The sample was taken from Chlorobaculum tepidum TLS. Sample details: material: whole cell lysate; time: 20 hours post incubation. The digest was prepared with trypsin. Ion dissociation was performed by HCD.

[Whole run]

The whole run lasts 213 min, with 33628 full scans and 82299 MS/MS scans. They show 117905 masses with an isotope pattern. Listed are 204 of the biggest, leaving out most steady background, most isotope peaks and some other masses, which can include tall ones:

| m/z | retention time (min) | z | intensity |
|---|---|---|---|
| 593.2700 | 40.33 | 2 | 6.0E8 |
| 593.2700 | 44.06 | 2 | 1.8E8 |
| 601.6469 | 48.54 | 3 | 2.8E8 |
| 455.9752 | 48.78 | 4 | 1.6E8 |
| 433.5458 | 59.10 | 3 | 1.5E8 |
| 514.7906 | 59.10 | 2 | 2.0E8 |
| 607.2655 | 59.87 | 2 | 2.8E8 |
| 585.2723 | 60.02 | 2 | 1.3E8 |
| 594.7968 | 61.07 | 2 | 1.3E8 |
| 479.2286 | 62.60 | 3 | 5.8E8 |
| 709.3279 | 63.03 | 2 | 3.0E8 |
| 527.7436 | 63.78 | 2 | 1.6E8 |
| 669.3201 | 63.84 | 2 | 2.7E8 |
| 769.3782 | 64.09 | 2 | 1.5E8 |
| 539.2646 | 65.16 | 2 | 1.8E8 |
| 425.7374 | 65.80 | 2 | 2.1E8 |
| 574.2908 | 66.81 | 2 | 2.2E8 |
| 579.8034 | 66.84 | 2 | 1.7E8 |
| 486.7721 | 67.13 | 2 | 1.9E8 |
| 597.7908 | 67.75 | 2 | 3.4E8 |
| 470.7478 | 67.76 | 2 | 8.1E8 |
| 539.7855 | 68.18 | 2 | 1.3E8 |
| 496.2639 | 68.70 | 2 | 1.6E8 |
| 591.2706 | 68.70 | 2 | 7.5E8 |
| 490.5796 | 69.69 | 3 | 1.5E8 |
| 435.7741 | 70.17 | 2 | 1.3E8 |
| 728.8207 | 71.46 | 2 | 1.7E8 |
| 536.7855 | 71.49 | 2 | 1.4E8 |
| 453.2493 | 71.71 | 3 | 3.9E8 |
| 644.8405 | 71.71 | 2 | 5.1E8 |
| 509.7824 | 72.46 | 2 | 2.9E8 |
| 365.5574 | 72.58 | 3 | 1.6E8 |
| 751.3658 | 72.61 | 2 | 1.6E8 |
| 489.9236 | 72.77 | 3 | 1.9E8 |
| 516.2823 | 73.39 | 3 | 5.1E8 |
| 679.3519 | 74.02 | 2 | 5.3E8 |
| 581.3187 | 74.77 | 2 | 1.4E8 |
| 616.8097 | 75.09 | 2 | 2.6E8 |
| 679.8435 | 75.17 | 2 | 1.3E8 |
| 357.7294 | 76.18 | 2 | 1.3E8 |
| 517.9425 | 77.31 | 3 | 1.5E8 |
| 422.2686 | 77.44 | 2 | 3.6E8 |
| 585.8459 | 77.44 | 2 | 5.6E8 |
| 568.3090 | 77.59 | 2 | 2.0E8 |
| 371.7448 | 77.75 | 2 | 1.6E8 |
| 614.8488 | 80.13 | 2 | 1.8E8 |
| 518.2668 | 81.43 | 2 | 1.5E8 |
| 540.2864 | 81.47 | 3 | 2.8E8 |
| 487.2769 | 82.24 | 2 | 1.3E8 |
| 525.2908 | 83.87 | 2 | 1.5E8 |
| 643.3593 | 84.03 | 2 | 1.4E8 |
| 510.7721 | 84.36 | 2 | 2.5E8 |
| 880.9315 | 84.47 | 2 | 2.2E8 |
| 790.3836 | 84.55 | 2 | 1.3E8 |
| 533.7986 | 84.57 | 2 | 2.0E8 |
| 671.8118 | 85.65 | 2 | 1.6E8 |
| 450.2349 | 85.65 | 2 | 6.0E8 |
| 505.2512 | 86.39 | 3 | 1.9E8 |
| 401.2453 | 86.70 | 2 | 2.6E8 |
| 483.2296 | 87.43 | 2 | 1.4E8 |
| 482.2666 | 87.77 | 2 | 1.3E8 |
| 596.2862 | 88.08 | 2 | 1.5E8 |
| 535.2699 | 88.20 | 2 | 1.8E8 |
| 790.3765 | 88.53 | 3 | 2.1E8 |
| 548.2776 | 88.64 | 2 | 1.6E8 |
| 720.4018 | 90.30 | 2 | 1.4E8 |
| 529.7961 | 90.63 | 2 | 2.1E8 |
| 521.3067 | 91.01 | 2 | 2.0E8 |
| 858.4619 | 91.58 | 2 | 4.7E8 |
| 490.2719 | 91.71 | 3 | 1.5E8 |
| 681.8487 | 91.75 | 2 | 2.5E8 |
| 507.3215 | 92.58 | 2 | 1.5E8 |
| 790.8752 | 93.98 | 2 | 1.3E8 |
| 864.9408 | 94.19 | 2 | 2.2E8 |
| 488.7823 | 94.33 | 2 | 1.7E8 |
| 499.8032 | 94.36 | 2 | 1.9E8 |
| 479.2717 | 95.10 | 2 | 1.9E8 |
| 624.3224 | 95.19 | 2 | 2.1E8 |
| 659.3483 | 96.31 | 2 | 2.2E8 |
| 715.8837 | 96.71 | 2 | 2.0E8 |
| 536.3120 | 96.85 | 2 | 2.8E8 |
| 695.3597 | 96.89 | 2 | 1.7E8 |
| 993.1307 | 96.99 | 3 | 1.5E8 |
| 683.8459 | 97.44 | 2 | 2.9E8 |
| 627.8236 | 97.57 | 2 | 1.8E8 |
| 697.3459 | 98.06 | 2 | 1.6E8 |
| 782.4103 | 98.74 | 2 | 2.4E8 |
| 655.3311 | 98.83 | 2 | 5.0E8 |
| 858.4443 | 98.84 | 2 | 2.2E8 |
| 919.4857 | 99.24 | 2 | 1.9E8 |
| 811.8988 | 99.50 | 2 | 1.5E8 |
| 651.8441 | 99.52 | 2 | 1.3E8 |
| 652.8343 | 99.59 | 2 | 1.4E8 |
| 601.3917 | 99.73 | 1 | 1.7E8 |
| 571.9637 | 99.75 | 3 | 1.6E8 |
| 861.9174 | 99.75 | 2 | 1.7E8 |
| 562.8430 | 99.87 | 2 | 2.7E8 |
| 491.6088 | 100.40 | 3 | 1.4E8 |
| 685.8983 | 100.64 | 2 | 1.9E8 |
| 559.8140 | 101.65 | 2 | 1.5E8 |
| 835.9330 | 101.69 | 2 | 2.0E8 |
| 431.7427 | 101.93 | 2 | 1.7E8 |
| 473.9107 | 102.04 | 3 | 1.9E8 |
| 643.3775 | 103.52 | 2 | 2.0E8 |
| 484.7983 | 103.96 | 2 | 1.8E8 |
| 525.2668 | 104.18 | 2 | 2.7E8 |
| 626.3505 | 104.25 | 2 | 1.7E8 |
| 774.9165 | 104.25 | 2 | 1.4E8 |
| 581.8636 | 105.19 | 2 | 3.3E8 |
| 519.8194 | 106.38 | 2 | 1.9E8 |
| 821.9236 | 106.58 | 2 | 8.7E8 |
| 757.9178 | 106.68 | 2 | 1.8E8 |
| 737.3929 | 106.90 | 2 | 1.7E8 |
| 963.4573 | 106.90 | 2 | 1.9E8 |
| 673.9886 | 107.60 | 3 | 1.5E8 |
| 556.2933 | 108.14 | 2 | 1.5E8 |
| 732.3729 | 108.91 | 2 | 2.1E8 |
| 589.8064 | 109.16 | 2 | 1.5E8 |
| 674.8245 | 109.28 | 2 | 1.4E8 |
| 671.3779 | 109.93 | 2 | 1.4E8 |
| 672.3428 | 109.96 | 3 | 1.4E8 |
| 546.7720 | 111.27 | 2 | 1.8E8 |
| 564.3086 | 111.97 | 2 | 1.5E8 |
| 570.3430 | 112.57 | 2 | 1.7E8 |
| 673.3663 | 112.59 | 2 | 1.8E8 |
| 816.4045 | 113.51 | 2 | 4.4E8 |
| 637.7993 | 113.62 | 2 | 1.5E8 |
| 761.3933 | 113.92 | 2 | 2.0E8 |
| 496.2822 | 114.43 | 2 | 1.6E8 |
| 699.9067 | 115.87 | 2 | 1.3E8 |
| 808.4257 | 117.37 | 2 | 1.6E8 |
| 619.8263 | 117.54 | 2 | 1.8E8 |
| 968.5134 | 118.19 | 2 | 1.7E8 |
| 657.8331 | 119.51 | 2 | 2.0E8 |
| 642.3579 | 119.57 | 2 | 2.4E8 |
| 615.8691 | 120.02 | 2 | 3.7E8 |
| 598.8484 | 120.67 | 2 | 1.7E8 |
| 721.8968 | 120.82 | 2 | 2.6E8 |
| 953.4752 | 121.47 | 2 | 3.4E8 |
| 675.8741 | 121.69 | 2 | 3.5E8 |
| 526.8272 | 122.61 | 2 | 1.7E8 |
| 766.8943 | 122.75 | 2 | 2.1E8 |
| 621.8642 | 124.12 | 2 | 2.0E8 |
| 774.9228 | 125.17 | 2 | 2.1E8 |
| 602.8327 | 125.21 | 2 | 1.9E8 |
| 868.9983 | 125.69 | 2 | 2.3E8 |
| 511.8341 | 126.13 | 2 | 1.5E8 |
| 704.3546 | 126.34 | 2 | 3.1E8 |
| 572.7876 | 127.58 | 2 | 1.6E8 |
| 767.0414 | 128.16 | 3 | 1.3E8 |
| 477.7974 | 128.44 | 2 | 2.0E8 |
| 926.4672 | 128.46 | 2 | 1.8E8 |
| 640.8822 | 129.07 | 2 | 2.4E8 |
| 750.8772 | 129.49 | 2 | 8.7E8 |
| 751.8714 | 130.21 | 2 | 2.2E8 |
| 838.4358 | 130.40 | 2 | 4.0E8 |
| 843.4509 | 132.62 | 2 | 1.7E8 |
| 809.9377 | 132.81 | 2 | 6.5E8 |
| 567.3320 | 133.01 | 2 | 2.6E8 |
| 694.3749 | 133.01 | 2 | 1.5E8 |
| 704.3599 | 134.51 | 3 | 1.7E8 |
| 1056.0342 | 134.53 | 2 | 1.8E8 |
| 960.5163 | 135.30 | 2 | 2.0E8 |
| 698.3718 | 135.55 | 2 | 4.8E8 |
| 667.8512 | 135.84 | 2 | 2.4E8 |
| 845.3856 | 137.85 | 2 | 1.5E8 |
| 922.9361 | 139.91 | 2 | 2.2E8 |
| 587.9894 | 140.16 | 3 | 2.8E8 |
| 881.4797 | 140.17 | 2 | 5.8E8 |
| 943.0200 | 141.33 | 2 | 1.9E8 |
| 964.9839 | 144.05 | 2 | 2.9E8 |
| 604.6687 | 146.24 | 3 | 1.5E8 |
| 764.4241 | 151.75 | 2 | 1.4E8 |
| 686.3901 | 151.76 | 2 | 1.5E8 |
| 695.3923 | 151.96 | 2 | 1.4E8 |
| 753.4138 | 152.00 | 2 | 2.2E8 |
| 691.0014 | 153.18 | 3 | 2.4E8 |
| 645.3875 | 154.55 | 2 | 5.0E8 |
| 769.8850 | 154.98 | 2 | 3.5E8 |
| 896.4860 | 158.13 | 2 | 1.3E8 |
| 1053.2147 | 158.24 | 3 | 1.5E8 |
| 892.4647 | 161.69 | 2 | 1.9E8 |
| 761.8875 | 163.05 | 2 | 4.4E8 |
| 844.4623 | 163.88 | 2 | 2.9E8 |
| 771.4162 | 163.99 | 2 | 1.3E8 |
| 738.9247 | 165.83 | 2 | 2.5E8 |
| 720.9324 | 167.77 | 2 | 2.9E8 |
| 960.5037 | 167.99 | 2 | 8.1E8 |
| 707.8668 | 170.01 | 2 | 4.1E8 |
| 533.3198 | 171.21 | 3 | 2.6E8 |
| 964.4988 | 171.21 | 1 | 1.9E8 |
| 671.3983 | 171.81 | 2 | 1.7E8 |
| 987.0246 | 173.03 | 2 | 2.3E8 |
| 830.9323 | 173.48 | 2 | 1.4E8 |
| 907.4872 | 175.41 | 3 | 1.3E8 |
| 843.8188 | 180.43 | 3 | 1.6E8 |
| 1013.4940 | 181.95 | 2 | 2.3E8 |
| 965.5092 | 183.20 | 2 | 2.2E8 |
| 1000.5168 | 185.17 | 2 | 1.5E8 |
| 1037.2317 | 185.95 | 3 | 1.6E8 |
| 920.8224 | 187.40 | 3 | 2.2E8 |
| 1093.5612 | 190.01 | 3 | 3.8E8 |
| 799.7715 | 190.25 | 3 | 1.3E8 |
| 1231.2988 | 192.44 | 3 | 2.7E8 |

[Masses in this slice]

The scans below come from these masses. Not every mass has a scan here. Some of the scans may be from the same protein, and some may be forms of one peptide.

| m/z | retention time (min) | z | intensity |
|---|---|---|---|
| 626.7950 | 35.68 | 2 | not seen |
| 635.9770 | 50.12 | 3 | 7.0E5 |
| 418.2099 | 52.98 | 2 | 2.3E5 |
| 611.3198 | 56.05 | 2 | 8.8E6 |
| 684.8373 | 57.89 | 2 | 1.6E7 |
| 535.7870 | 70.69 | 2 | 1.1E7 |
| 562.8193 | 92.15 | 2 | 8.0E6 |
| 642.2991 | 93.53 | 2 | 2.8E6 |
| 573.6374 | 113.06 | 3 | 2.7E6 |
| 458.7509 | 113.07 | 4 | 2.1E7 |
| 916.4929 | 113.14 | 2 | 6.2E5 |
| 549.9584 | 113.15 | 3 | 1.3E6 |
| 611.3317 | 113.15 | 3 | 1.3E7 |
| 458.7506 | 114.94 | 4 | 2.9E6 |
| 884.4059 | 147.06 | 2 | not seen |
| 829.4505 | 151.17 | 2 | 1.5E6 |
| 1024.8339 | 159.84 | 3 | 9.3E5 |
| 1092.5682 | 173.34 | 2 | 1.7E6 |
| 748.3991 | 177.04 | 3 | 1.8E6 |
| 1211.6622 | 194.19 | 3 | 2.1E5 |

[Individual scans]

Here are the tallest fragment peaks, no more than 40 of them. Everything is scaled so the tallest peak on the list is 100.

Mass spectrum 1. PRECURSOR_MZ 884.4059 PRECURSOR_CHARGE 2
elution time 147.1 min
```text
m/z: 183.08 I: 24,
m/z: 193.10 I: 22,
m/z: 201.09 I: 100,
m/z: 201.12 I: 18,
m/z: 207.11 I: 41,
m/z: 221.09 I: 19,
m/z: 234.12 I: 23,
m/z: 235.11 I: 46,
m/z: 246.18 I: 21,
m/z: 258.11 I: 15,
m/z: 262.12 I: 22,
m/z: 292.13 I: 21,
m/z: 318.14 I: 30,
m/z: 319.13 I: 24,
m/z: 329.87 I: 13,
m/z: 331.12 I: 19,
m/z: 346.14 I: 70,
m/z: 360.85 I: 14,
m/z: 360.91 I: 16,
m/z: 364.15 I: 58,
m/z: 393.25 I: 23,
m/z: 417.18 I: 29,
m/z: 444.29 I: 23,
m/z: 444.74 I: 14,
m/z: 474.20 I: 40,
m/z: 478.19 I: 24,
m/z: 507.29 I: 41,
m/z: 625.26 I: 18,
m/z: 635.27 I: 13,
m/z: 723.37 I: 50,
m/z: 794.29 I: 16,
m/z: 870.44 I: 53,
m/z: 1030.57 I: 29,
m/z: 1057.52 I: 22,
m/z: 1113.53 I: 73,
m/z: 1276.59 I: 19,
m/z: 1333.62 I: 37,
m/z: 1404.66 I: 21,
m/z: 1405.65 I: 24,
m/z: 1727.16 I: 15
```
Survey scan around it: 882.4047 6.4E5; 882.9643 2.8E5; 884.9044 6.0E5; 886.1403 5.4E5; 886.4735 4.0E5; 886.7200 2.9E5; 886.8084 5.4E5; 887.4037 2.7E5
Fragment annotation:
b2-H2O+ 183.08
int. GY-CO 193.10
b2+ 201.09
int. AY-CO 207.11
int. GY 221.09
int. NF-CO 234.12
int. AY 235.11
y2+ 246.18
int. NF 262.12
int. YAG 292.13
int. SEN 331.12
b3-H2O+ 346.14
b3+ 364.15
y3+ 393.25
b4-H2O+ 417.18
b5-H2O+ 474.20
int. FSEN 478.19
y4+ 507.29
y6+ 723.37
y7+ 870.44
y9+ 1113.53
y10+ 1276.59
y11+ 1333.62
y12+ 1404.66
y12+ isotope 1405.65
Assignment: EAYAGYGWFSENFVK
Confidence: confident, 99%
Protein: Glycosyl transferase (CT0224, Q8KFU7)

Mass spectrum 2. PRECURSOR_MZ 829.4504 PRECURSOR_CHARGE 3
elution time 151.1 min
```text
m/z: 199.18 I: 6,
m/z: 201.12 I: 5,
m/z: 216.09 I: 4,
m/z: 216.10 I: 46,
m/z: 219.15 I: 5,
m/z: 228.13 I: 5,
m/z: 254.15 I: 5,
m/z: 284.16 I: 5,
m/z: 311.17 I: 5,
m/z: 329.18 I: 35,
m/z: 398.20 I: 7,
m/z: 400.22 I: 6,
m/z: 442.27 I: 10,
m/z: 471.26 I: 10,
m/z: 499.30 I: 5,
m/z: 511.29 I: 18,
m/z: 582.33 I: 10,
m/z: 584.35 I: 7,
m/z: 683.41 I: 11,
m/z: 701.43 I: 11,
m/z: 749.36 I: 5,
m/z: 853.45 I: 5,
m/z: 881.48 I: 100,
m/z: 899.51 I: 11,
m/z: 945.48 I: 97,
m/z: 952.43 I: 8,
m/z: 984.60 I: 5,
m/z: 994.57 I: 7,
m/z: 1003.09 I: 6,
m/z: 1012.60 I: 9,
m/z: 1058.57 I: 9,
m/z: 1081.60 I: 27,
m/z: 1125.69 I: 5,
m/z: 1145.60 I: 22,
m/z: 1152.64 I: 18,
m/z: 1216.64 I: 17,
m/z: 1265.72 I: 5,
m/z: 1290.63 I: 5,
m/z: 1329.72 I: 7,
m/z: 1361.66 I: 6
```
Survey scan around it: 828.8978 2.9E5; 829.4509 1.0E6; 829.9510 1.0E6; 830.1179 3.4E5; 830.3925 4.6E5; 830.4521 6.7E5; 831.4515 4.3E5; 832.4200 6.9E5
Fragment annotation:
y8-NH3++ 400.22
y7-H2O+ 683.41
y7+ 701.43
b8+ 899.51
a9+ 984.60
b9+ 1012.60
b10+ 1125.69
y13+ 1290.63
y14+ 1361.66
Assignment: VRQPAFTVILADNGSTDGTVGLVR
Confidence: tentative, 60%
Protein: Glycosyl transferase (CT2209, Q8KAF3), if the peptide is right
Likely interfering peptide: TNILASIPVGEAM(ox)LGR/2 at m/z 829.45, with b2+ 216.10, b3+ 329.18, b4+ 442.27, y7+ 749.36, y9+ 945.48, y10+ 1058.57, y11+ 1145.60, y12+ 1216.64, y13+ 1329.72

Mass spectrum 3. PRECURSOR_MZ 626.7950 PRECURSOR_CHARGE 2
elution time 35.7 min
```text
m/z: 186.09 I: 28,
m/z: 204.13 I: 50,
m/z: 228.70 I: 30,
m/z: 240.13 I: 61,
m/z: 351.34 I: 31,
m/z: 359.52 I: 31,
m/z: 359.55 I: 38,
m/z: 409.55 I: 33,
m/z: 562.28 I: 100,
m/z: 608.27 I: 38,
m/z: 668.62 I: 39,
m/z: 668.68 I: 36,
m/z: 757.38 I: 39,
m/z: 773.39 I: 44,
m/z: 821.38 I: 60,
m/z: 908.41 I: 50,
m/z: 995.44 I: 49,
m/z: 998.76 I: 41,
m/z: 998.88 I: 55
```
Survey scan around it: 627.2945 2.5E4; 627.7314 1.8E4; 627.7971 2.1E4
Fragment annotation:
y2+ 204.13
b3-H2O+ 240.13
y8-CH4SO+ 757.38
y8+ 821.38
y9+ 908.41
y10+ 995.44
Assignment: VSASSGGEM(ox)NLGK
Confidence: fairly confident, 90%
Protein: Glycosyl transferase (CT2209, Q8KAF3)

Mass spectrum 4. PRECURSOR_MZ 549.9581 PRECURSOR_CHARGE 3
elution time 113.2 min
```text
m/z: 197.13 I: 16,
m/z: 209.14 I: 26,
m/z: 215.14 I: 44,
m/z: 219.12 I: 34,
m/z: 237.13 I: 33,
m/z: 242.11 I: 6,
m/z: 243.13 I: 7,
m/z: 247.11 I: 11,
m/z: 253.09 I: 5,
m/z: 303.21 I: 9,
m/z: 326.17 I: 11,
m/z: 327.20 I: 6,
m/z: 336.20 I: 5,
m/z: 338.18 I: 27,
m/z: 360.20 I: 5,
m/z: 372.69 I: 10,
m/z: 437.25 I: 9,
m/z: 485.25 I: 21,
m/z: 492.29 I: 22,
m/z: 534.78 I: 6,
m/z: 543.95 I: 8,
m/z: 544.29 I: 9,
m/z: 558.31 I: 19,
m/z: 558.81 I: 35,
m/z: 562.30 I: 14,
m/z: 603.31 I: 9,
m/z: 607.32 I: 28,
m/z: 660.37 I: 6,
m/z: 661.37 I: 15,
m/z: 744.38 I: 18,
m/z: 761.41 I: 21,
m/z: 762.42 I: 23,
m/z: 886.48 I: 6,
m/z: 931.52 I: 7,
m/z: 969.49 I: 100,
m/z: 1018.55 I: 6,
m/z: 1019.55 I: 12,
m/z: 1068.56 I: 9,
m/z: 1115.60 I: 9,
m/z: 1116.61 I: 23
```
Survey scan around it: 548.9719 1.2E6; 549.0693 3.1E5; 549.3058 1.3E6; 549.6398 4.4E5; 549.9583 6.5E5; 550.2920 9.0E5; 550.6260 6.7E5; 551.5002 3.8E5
Fragment annotation:
int. VP 197.13
int. VH-CO 209.14
a2+ 215.14
int. VH 237.13
b2+ 243.13
int. HD 253.09
b3-H2O+ 326.17
int. VHV 336.20
int. TVH 338.18
y6++ 372.69
int. TVHV 437.25
y8++ 485.25
y4+ 492.29
y9++ 534.78
parent-H2O+++ 543.95
parent-H2O+++ isotope 544.29
b5-H2O+ 562.30
y10++ 603.31
y5+ 607.32
b6-H2O+ 661.37
y6+ 744.38
b8-H2O+ 886.48
y8+ 969.49
y9+ 1068.56
Assignment: EITVHVPQHDFVAR
Confidence: confident, 99%
Protein: Ribosomal subunit interface protein (CT1634, Q8KBZ6)

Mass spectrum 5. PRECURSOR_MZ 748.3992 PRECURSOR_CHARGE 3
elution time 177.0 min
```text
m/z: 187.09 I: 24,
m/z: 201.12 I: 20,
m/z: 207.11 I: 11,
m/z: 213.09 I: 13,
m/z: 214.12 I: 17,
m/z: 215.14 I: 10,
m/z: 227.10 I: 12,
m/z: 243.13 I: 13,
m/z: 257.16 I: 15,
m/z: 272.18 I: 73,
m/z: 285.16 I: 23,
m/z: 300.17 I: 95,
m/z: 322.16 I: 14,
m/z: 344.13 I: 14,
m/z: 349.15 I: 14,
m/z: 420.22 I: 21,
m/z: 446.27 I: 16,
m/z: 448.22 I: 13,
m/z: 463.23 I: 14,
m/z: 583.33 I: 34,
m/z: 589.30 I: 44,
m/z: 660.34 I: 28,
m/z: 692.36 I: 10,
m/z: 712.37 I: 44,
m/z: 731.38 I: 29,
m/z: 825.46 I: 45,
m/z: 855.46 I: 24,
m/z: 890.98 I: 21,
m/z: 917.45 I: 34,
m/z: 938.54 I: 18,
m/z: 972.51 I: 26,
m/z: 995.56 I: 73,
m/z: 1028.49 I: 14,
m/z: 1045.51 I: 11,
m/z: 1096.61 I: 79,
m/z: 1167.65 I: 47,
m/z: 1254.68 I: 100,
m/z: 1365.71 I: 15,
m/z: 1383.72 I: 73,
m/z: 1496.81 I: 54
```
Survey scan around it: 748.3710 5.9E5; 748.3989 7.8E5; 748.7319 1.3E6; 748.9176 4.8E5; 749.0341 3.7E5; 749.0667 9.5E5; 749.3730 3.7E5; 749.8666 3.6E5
Fragment annotation:
int. GGV 214.12
int. LE-CO 215.14
int. LE 243.13
a2+ 272.18
int. AGGV 285.16
b2+ 300.17
int. YAGG 349.15
y4+ 446.27
b3+ 463.23
y5+ 583.33
y13++ 692.36
y6+ 712.37
y7+ 825.46
y17++ 855.46
y18++ 890.98
y8+ 938.54
y19++ 972.51
y9+ 995.56
y10+ 1096.61
y11+ 1167.65
y12+ 1254.68
y13-H2O+ 1365.71
y13+ 1383.72
y14+ 1496.81
Assignment: IWYAGGVLESATGLIEHTGIR
Confidence: confident, 99%
Protein: Glycosyl transferase (CT2209, Q8KAF3)

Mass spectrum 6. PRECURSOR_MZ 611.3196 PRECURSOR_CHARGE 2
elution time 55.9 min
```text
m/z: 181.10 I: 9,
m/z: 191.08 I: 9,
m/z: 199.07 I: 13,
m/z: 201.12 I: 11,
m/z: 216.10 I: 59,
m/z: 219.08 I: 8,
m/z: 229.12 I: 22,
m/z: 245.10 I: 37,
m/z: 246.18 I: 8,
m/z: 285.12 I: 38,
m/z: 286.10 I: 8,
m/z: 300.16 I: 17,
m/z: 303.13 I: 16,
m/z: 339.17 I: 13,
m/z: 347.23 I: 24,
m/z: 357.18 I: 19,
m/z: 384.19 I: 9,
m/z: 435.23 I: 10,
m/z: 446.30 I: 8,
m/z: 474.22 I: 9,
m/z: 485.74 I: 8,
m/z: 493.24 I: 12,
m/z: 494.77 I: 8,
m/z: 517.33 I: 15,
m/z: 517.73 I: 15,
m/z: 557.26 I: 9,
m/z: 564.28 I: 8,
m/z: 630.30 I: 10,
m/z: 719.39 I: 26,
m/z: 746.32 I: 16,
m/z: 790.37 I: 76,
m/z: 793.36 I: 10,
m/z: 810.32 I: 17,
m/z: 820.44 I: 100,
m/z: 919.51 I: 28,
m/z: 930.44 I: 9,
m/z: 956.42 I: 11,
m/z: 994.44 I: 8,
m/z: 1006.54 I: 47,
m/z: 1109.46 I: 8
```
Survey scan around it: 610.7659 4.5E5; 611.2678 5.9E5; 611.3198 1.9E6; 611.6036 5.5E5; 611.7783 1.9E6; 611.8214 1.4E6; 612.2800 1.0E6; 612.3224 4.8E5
Fragment annotation:
b2-NH3+ 199.07
int. VT 201.12
b2+ 216.10
y2+ 246.18
b3-H2O+ 285.12
b3-NH3+ 286.10
b3+ 303.13
y3+ 347.23
b4-H2O+ 384.19
y4+ 446.30
y10-H2O++ 494.77
y5+ 517.33
y7+ 719.39
y8+ 820.44
y9+ 919.51
y10+ 1006.54
Assignment: TNSVTSDAVTVK
Confidence: confident, 99%
Protein: Ribosomal subunit interface protein (CT1634, Q8KBZ6)

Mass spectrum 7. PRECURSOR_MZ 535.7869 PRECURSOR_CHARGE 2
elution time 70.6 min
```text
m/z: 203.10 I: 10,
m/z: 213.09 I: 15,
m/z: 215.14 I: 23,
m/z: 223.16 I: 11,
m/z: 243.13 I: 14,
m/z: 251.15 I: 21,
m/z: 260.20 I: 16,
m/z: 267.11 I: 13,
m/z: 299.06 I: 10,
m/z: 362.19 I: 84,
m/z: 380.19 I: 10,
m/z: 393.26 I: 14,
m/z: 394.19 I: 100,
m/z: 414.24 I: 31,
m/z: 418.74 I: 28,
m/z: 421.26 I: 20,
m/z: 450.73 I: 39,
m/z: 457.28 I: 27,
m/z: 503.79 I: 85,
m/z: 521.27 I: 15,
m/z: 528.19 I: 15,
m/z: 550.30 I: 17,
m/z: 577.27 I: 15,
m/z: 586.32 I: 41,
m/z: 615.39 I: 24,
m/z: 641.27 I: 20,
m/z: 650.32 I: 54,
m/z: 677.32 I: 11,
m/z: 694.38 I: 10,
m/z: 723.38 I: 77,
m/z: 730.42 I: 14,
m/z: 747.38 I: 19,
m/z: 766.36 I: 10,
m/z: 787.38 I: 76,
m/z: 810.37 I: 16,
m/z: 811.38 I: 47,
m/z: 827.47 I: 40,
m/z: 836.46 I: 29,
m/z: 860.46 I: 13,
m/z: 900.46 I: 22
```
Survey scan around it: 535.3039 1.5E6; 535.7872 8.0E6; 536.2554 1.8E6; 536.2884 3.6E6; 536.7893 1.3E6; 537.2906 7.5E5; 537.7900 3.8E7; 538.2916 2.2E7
Fragment annotation: -
Assignment: no reliable match

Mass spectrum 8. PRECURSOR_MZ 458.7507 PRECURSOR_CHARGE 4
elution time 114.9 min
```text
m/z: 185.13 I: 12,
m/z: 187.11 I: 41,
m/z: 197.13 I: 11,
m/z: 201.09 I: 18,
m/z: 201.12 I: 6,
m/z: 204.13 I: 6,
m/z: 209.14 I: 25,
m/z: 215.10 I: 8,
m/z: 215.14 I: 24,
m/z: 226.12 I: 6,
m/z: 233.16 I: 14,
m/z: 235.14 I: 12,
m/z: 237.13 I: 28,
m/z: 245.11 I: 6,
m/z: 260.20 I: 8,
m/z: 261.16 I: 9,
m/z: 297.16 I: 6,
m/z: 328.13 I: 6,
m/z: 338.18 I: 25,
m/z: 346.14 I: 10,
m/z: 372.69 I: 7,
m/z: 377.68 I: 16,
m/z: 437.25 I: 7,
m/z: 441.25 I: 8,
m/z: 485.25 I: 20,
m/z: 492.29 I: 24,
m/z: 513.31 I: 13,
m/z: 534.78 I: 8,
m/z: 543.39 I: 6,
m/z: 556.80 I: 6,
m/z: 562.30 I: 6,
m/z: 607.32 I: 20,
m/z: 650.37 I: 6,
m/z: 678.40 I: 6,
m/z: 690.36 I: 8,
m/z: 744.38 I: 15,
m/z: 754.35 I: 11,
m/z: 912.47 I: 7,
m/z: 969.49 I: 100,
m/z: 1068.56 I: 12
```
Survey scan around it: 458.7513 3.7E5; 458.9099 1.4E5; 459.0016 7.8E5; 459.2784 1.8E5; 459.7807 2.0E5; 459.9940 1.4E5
Compared with scan 4, the neutral mass is about 184.12 Da heavier. Shared peaks include that scan's y4+, y5+, y6+, y6++, y8+, y8++, y9+ and y9++.
Fragment annotation:
b2+ 185.13
int. TVH 338.18
y6++ 372.69
int. TVHV 437.25
y8++ 485.25
y4+ 492.29
y9++ 534.78
y5+ 607.32
y6+ 744.38
y8+ 969.49
y9+ 1068.56
Assignment: LAEITVHVPQHDFVAR
Confidence: fairly confident, 90%
Protein: Ribosomal subunit interface protein (CT1634, Q8KBZ6)

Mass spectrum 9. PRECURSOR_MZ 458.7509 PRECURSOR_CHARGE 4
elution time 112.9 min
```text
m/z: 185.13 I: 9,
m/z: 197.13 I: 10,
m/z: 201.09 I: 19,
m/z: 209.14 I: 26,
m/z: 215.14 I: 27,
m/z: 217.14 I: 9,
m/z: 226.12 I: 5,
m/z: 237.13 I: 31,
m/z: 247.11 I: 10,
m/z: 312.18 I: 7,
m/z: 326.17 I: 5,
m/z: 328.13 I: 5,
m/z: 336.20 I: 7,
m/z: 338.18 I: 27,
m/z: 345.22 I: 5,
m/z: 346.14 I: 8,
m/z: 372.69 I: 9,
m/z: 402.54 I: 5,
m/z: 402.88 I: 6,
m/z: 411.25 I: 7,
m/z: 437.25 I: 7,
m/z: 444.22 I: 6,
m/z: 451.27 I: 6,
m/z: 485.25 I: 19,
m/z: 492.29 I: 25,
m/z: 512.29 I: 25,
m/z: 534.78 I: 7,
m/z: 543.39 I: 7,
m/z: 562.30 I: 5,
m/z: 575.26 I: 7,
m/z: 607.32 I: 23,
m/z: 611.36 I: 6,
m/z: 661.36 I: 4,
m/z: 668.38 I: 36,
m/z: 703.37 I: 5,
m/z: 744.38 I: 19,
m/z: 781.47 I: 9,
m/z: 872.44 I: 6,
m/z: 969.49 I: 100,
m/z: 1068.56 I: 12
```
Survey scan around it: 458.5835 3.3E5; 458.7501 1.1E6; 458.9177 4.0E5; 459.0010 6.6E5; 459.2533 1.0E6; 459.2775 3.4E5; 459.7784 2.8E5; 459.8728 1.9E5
Same precursor as scan 8, but 2 min earlier. Shared peaks include that scan's y4+, y5+, y6+, y6++, y8+, y8++, y9+ and y9++.
Fragment annotation:
b2+ 185.13
int. VP 197.13
int. AE 201.09
int. VH-CO 209.14
int. IT 215.14
int. PQ 226.12
int. VH 237.13
int. VHV 336.20
int. TVH 338.18
y3+ 345.22
y6++ 372.69
y10+++ 402.54
y10+++ isotope 402.88
int. TVHV 437.25
int. ITVH 451.27
y8++ 485.25
y4+ 492.29
y9++ 534.78
y5+ 607.32
y12++ 703.37
y6+ 744.38
y7+ 872.44
y8+ 969.49
y9+ 1068.56
Assignment: LAEITVHVPQHDFVAR
Confidence: confident, 99%
Protein: Ribosomal subunit interface protein (CT1634, Q8KBZ6)

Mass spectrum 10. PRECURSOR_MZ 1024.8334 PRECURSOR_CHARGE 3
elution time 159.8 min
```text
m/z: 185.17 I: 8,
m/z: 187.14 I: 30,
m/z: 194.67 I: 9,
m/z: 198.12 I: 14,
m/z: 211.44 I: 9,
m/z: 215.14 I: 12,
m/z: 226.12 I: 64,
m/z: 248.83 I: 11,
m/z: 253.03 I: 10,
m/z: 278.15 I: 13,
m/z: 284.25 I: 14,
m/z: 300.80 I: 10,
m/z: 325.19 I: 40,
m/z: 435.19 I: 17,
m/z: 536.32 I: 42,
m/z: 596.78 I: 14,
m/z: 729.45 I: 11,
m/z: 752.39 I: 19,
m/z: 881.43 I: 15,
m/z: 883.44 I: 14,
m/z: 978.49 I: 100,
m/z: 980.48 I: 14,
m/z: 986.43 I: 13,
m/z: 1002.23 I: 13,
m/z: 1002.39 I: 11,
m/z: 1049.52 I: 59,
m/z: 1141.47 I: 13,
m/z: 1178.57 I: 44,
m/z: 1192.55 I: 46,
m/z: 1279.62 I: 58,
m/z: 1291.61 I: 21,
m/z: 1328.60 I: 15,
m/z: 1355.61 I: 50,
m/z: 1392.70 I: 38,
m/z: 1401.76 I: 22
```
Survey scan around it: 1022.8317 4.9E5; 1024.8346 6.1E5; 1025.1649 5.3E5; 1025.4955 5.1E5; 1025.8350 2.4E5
Fragment annotation: -
Assignment: unidentified
A peptide near this m/z would explain some peaks: TIMGGIHSTFM(ox)YPQVLTEAPETDYVVR/3 at m/z 1024.49, with b2+ 215.14, y4+ 536.32, y6+ 752.39, y8+ 978.49, y9+ 1049.52, y10+ 1178.57, b11+ 1192.55, y11+ 1279.62, b12+ 1355.61, y12+ 1392.70

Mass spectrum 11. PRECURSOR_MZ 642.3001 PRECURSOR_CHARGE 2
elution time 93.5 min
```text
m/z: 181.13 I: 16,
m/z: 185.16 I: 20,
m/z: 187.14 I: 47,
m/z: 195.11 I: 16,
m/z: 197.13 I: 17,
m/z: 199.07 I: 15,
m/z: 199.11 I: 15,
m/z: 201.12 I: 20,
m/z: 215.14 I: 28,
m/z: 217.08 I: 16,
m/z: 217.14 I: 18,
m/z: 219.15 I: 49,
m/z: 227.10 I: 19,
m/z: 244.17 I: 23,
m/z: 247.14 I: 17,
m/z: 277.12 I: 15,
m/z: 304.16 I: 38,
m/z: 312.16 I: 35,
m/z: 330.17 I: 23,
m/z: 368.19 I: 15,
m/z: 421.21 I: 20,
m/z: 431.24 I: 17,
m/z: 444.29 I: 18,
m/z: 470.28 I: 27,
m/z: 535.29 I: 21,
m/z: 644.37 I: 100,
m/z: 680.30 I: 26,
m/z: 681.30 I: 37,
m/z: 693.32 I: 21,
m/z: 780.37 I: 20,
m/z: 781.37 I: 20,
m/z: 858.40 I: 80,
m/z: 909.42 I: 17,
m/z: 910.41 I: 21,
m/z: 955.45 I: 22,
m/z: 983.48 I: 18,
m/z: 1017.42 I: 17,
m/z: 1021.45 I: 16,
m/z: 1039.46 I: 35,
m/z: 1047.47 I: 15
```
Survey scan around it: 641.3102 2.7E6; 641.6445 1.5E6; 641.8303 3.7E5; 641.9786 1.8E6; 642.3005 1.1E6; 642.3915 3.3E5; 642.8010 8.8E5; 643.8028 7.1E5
Fragment annotation:
a2+ 219.15
b2+ 247.14
y2+ 304.16
y6+ 680.30
Assignment: VFEEVGGFDER
Confidence: fairly confident, 90%
Protein: Glycosyl transferase (CT2209, Q8KAF3)

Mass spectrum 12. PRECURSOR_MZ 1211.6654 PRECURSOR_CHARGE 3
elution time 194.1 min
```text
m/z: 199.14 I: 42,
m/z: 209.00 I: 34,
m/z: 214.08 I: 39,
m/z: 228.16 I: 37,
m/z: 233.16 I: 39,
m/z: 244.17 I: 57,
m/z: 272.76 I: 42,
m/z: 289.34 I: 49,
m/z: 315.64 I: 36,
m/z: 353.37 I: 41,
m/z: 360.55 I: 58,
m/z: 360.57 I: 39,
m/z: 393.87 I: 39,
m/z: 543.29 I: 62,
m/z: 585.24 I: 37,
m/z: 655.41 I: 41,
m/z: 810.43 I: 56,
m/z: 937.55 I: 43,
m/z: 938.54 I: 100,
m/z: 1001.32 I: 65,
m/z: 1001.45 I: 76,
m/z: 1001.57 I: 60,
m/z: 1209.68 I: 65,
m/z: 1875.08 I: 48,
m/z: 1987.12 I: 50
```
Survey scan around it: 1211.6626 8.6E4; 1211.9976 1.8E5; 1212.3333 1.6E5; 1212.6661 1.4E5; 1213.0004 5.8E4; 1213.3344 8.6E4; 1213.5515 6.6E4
Fragment annotation:
b2+ 199.14
y2+ 244.17
int. PGFLQ 543.29
y7+ 655.41
y9+ 938.54
y17+ 1875.08
Assignment: VVFLNNDTVVDPGFLQPLLDELQKPWVGIAAPK
Confidence: tentative, 60%
Protein: Glycosyl transferase (CT2209, Q8KAF3), if the peptide is right

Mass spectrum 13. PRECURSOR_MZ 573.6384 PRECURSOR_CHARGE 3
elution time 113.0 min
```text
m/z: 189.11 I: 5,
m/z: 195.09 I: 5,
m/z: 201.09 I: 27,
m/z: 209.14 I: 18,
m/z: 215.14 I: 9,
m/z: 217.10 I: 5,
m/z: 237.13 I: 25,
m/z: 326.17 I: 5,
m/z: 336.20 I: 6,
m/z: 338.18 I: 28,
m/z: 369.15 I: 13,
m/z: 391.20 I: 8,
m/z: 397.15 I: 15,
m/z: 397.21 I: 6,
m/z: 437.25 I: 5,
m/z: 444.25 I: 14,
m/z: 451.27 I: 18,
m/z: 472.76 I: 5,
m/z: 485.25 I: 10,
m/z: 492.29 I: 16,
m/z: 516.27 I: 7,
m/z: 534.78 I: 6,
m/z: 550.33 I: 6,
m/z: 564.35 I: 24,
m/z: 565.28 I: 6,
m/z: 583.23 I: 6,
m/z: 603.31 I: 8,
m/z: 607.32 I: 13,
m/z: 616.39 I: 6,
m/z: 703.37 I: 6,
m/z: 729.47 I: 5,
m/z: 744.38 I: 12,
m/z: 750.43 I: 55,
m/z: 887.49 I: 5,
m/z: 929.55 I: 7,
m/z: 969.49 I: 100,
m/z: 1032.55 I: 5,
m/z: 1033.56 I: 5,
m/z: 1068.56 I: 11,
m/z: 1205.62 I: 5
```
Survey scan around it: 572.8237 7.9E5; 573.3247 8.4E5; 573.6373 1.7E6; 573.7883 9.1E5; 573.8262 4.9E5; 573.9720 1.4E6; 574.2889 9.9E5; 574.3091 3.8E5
Compared with scan 4, this peptide measures about 71.04 Da heavier. The peaks in common include scan 4's y4+, y5+, y6+, y8+, y8++, y9+, y9++ and y10++.
Fragment annotation:
b2+ 201.09
int. VH-CO 209.14
int. IT 215.14
int. VH 237.13
int. VHV 336.20
int. TVH 338.18
b4-H2O+ 397.21
int. TVHV 437.25
int. ITVH 451.27
y8++ 485.25
y4+ 492.29
y9++ 534.78
y10++ 603.31
y5+ 607.32
y12++ 703.37
y6+ 744.38
y8+ 969.49
y9+ 1068.56
y10+ 1205.62
Assignment: AEITVHVPQHDFVAR
Confidence: confident, 99%
Protein: Ribosomal subunit interface protein (CT1634, Q8KBZ6)

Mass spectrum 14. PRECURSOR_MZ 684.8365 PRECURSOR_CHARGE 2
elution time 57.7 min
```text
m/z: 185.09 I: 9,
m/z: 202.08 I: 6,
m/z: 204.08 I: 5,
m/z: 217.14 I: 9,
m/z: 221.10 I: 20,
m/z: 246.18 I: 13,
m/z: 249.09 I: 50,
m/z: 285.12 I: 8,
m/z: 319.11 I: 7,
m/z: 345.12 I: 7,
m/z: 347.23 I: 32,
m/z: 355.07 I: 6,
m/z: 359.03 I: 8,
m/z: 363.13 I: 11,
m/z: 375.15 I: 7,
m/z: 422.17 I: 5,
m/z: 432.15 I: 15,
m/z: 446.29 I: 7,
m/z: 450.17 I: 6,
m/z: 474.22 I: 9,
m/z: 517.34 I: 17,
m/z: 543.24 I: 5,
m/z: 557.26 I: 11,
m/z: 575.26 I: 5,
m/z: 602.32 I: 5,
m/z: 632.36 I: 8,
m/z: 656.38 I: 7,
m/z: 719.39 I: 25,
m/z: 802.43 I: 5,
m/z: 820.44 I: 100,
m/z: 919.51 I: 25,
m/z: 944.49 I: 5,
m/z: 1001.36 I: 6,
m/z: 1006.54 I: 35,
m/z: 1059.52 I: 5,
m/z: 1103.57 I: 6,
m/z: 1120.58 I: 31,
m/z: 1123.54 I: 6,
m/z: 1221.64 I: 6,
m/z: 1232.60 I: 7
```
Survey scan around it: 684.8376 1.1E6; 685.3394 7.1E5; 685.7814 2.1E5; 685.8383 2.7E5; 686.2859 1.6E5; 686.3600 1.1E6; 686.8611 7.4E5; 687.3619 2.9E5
Relative to scan 6, the neutral mass is about 147.03 Da heavier. Recurring here: that scan's y2+, y3+, y4+, y5+, y7+, y8+, y9+ and y10+. Moved by the same mass: that scan's b2+ to 363.13 (b3+ here), b3+ to 450.17 (b4+ here).
Fragment annotation:
b2-CH4SO+ 185.09
int. NS 202.08
a2+ 221.10
y2+ 246.18
b2+ 249.09
b3-H2O+ 345.12
y3+ 347.23
b3+ 363.13
int. TSDA 375.15
a4+ 422.17
b4-H2O+ 432.15
y4+ 446.29
b4+ 450.17
y5+ 517.34
y12-H2O++ 602.32
y6+ 632.36
y7+ 719.39
y8-H2O+ 802.43
y8+ 820.44
y9+ 919.51
y10+ 1006.54
y11-NH3+ 1103.57
y11+ 1120.58
y12+ 1221.64
Assignment: M(ox)TNSVTSDAVTVK
Confidence: confident, 99%
Protein: Ribosomal subunit interface protein (CT1634, Q8KBZ6)

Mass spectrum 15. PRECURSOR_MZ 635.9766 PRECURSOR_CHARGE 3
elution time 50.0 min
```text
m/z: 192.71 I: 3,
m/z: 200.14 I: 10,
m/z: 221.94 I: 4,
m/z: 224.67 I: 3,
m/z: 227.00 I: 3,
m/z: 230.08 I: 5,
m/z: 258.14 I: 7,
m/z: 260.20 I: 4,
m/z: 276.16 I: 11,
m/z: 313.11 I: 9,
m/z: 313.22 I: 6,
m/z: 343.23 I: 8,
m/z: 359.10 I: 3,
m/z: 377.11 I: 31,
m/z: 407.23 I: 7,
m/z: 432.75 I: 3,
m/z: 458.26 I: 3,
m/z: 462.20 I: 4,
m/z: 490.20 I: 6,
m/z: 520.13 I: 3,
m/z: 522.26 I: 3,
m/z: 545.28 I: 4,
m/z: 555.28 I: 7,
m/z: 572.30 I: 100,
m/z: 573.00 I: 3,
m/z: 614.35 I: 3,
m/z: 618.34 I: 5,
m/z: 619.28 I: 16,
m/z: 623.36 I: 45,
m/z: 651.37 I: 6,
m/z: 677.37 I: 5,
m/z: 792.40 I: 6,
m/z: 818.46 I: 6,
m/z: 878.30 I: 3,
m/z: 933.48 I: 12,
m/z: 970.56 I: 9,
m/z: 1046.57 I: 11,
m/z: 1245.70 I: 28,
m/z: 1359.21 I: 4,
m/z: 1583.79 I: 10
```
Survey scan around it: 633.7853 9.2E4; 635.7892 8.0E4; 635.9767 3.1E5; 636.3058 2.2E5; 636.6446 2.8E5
Fragment annotation: -
Assignment: no peptide assigned

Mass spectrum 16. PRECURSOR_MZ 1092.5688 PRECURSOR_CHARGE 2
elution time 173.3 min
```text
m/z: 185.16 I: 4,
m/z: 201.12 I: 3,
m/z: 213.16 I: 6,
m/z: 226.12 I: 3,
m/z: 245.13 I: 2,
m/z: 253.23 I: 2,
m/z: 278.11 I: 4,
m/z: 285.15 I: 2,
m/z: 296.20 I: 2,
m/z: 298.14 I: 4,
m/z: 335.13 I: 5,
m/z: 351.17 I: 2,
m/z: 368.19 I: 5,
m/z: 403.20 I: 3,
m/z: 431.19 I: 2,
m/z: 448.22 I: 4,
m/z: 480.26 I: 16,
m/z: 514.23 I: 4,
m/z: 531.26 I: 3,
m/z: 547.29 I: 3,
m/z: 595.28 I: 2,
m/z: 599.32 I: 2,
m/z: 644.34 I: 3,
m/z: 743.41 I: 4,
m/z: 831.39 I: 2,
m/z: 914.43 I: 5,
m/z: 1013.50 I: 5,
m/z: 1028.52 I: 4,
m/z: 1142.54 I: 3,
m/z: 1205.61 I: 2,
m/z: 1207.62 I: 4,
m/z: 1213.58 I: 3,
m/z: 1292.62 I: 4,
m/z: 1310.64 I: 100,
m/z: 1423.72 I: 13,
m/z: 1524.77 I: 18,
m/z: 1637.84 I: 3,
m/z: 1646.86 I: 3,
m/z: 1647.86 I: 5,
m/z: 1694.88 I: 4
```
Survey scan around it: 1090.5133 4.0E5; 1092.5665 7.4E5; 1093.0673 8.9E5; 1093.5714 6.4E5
Fragment annotation:
a2+ 185.16
int. VT 201.12
b2+ 213.16
y2-NH3+ 245.13
int. YN 278.11
int. NGL 285.15
int. PAE 298.14
int. YNG 335.13
int. IYNG 448.22
y4+ 480.26
b5+ 547.29
y5+ 595.28
b7-H2O+ 743.41
y8+ 914.43
y9+ 1013.50
y10+ 1142.54
y11+ 1213.58
y12-H2O+ 1292.62
y12+ 1310.64
y13+ 1423.72
y14+ 1524.77
y15+ 1637.84
y16+ 1694.88
Assignment: VIYNGLTIPAEVTAFDFASR
Confidence: confident, 99%
Protein: Glycosyl transferase (CT0224, Q8KFU7)

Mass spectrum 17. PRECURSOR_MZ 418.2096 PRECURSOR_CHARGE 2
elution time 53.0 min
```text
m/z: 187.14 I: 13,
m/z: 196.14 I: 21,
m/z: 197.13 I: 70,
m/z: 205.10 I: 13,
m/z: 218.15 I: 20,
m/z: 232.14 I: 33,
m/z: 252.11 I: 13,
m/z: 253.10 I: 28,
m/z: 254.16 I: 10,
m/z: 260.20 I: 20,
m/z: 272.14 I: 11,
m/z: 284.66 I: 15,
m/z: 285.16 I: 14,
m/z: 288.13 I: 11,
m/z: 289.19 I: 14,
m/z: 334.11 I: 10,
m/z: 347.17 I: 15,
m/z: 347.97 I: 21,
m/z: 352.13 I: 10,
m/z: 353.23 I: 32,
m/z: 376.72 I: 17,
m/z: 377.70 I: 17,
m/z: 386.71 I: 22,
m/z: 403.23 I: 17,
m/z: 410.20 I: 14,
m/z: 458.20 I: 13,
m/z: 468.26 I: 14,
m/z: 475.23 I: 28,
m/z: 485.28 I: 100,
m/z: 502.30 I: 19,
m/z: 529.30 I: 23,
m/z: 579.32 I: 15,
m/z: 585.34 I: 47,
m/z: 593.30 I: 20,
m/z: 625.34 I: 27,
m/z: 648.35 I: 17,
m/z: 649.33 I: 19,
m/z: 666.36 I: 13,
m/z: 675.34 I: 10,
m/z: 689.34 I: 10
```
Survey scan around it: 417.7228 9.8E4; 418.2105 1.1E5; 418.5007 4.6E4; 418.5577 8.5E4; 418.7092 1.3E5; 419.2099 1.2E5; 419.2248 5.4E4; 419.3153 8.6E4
Fragment annotation:
y2+ 218.15
y3+ 289.19
y4+ 403.23
y5+ 502.30
y6-CH4SO+ 585.34
y6+ 649.33
Assignment: WM(ox)VNAAK
Confidence: fairly confident, 90%
Protein: Glycosyl transferase (CT0224, Q8KFU7)

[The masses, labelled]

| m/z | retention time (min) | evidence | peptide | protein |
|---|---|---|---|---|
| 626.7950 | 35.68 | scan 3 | VSASSGGEM(ox)NLGK | Glycosyl transferase (Q8KAF3) |
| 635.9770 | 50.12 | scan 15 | unknown | - |
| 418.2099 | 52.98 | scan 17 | WM(ox)VNAAK | Glycosyl transferase (Q8KFU7) |
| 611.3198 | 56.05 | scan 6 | TNSVTSDAVTVK | Ribosomal subunit interface protein (Q8KBZ6) |
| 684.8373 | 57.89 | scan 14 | M(ox)TNSVTSDAVTVK | Ribosomal subunit interface protein (Q8KBZ6) |
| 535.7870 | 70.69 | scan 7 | unknown | - |
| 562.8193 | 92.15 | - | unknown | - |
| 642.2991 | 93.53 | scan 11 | VFEEVGGFDER | Glycosyl transferase (Q8KAF3) |
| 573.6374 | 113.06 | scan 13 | AEITVHVPQHDFVAR | Ribosomal subunit interface protein (Q8KBZ6) |
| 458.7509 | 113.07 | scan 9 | LAEITVHVPQHDFVAR | Ribosomal subunit interface protein (Q8KBZ6) |
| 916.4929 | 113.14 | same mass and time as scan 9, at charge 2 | LAEITVHVPQHDFVAR | Ribosomal subunit interface protein (Q8KBZ6) |
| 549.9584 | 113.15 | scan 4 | EITVHVPQHDFVAR | Ribosomal subunit interface protein (Q8KBZ6) |
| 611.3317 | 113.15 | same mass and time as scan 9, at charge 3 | LAEITVHVPQHDFVAR | Ribosomal subunit interface protein (Q8KBZ6) |
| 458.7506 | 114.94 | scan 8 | LAEITVHVPQHDFVAR | Ribosomal subunit interface protein (Q8KBZ6) |
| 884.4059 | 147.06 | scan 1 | EAYAGYGWFSENFVK | Glycosyl transferase (Q8KFU7) |
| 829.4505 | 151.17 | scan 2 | VRQPAFTVILADNGSTDGTVGLVR (uncertain) | Glycosyl transferase (Q8KAF3), if the peptide is right |
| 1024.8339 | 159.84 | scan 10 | unknown | - |
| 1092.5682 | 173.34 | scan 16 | VIYNGLTIPAEVTAFDFASR | Glycosyl transferase (Q8KFU7) |
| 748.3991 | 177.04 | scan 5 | IWYAGGVLESATGLIEHTGIR | Glycosyl transferase (Q8KAF3) |
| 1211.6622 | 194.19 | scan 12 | VVFLNNDTVVDPGFLQPLLDELQKPWVGIAAPK (uncertain) | Glycosyl transferase (Q8KAF3), if the peptide is right |

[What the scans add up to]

- Scans 1, 16 and 17: 3 peptides of Glycosyl transferase (CT0224, Q8KFU7). These scans cover residues 20-26 and 143-177 of its 370 residues.
- Scans 3, 5 and 11: 3 peptides of Glycosyl transferase (CT2209, Q8KAF3). These scans cover residues 130-150, 177-187 and 220-232 of its 285 residues. Scans 2 and 12 may belong here too.
- Scans 4, 6, 8, 9, 13 and 14: 5 peptides of Ribosomal subunit interface protein (CT1634, Q8KBZ6). These scans cover residues 18-30 and 79-94 of its 125 residues.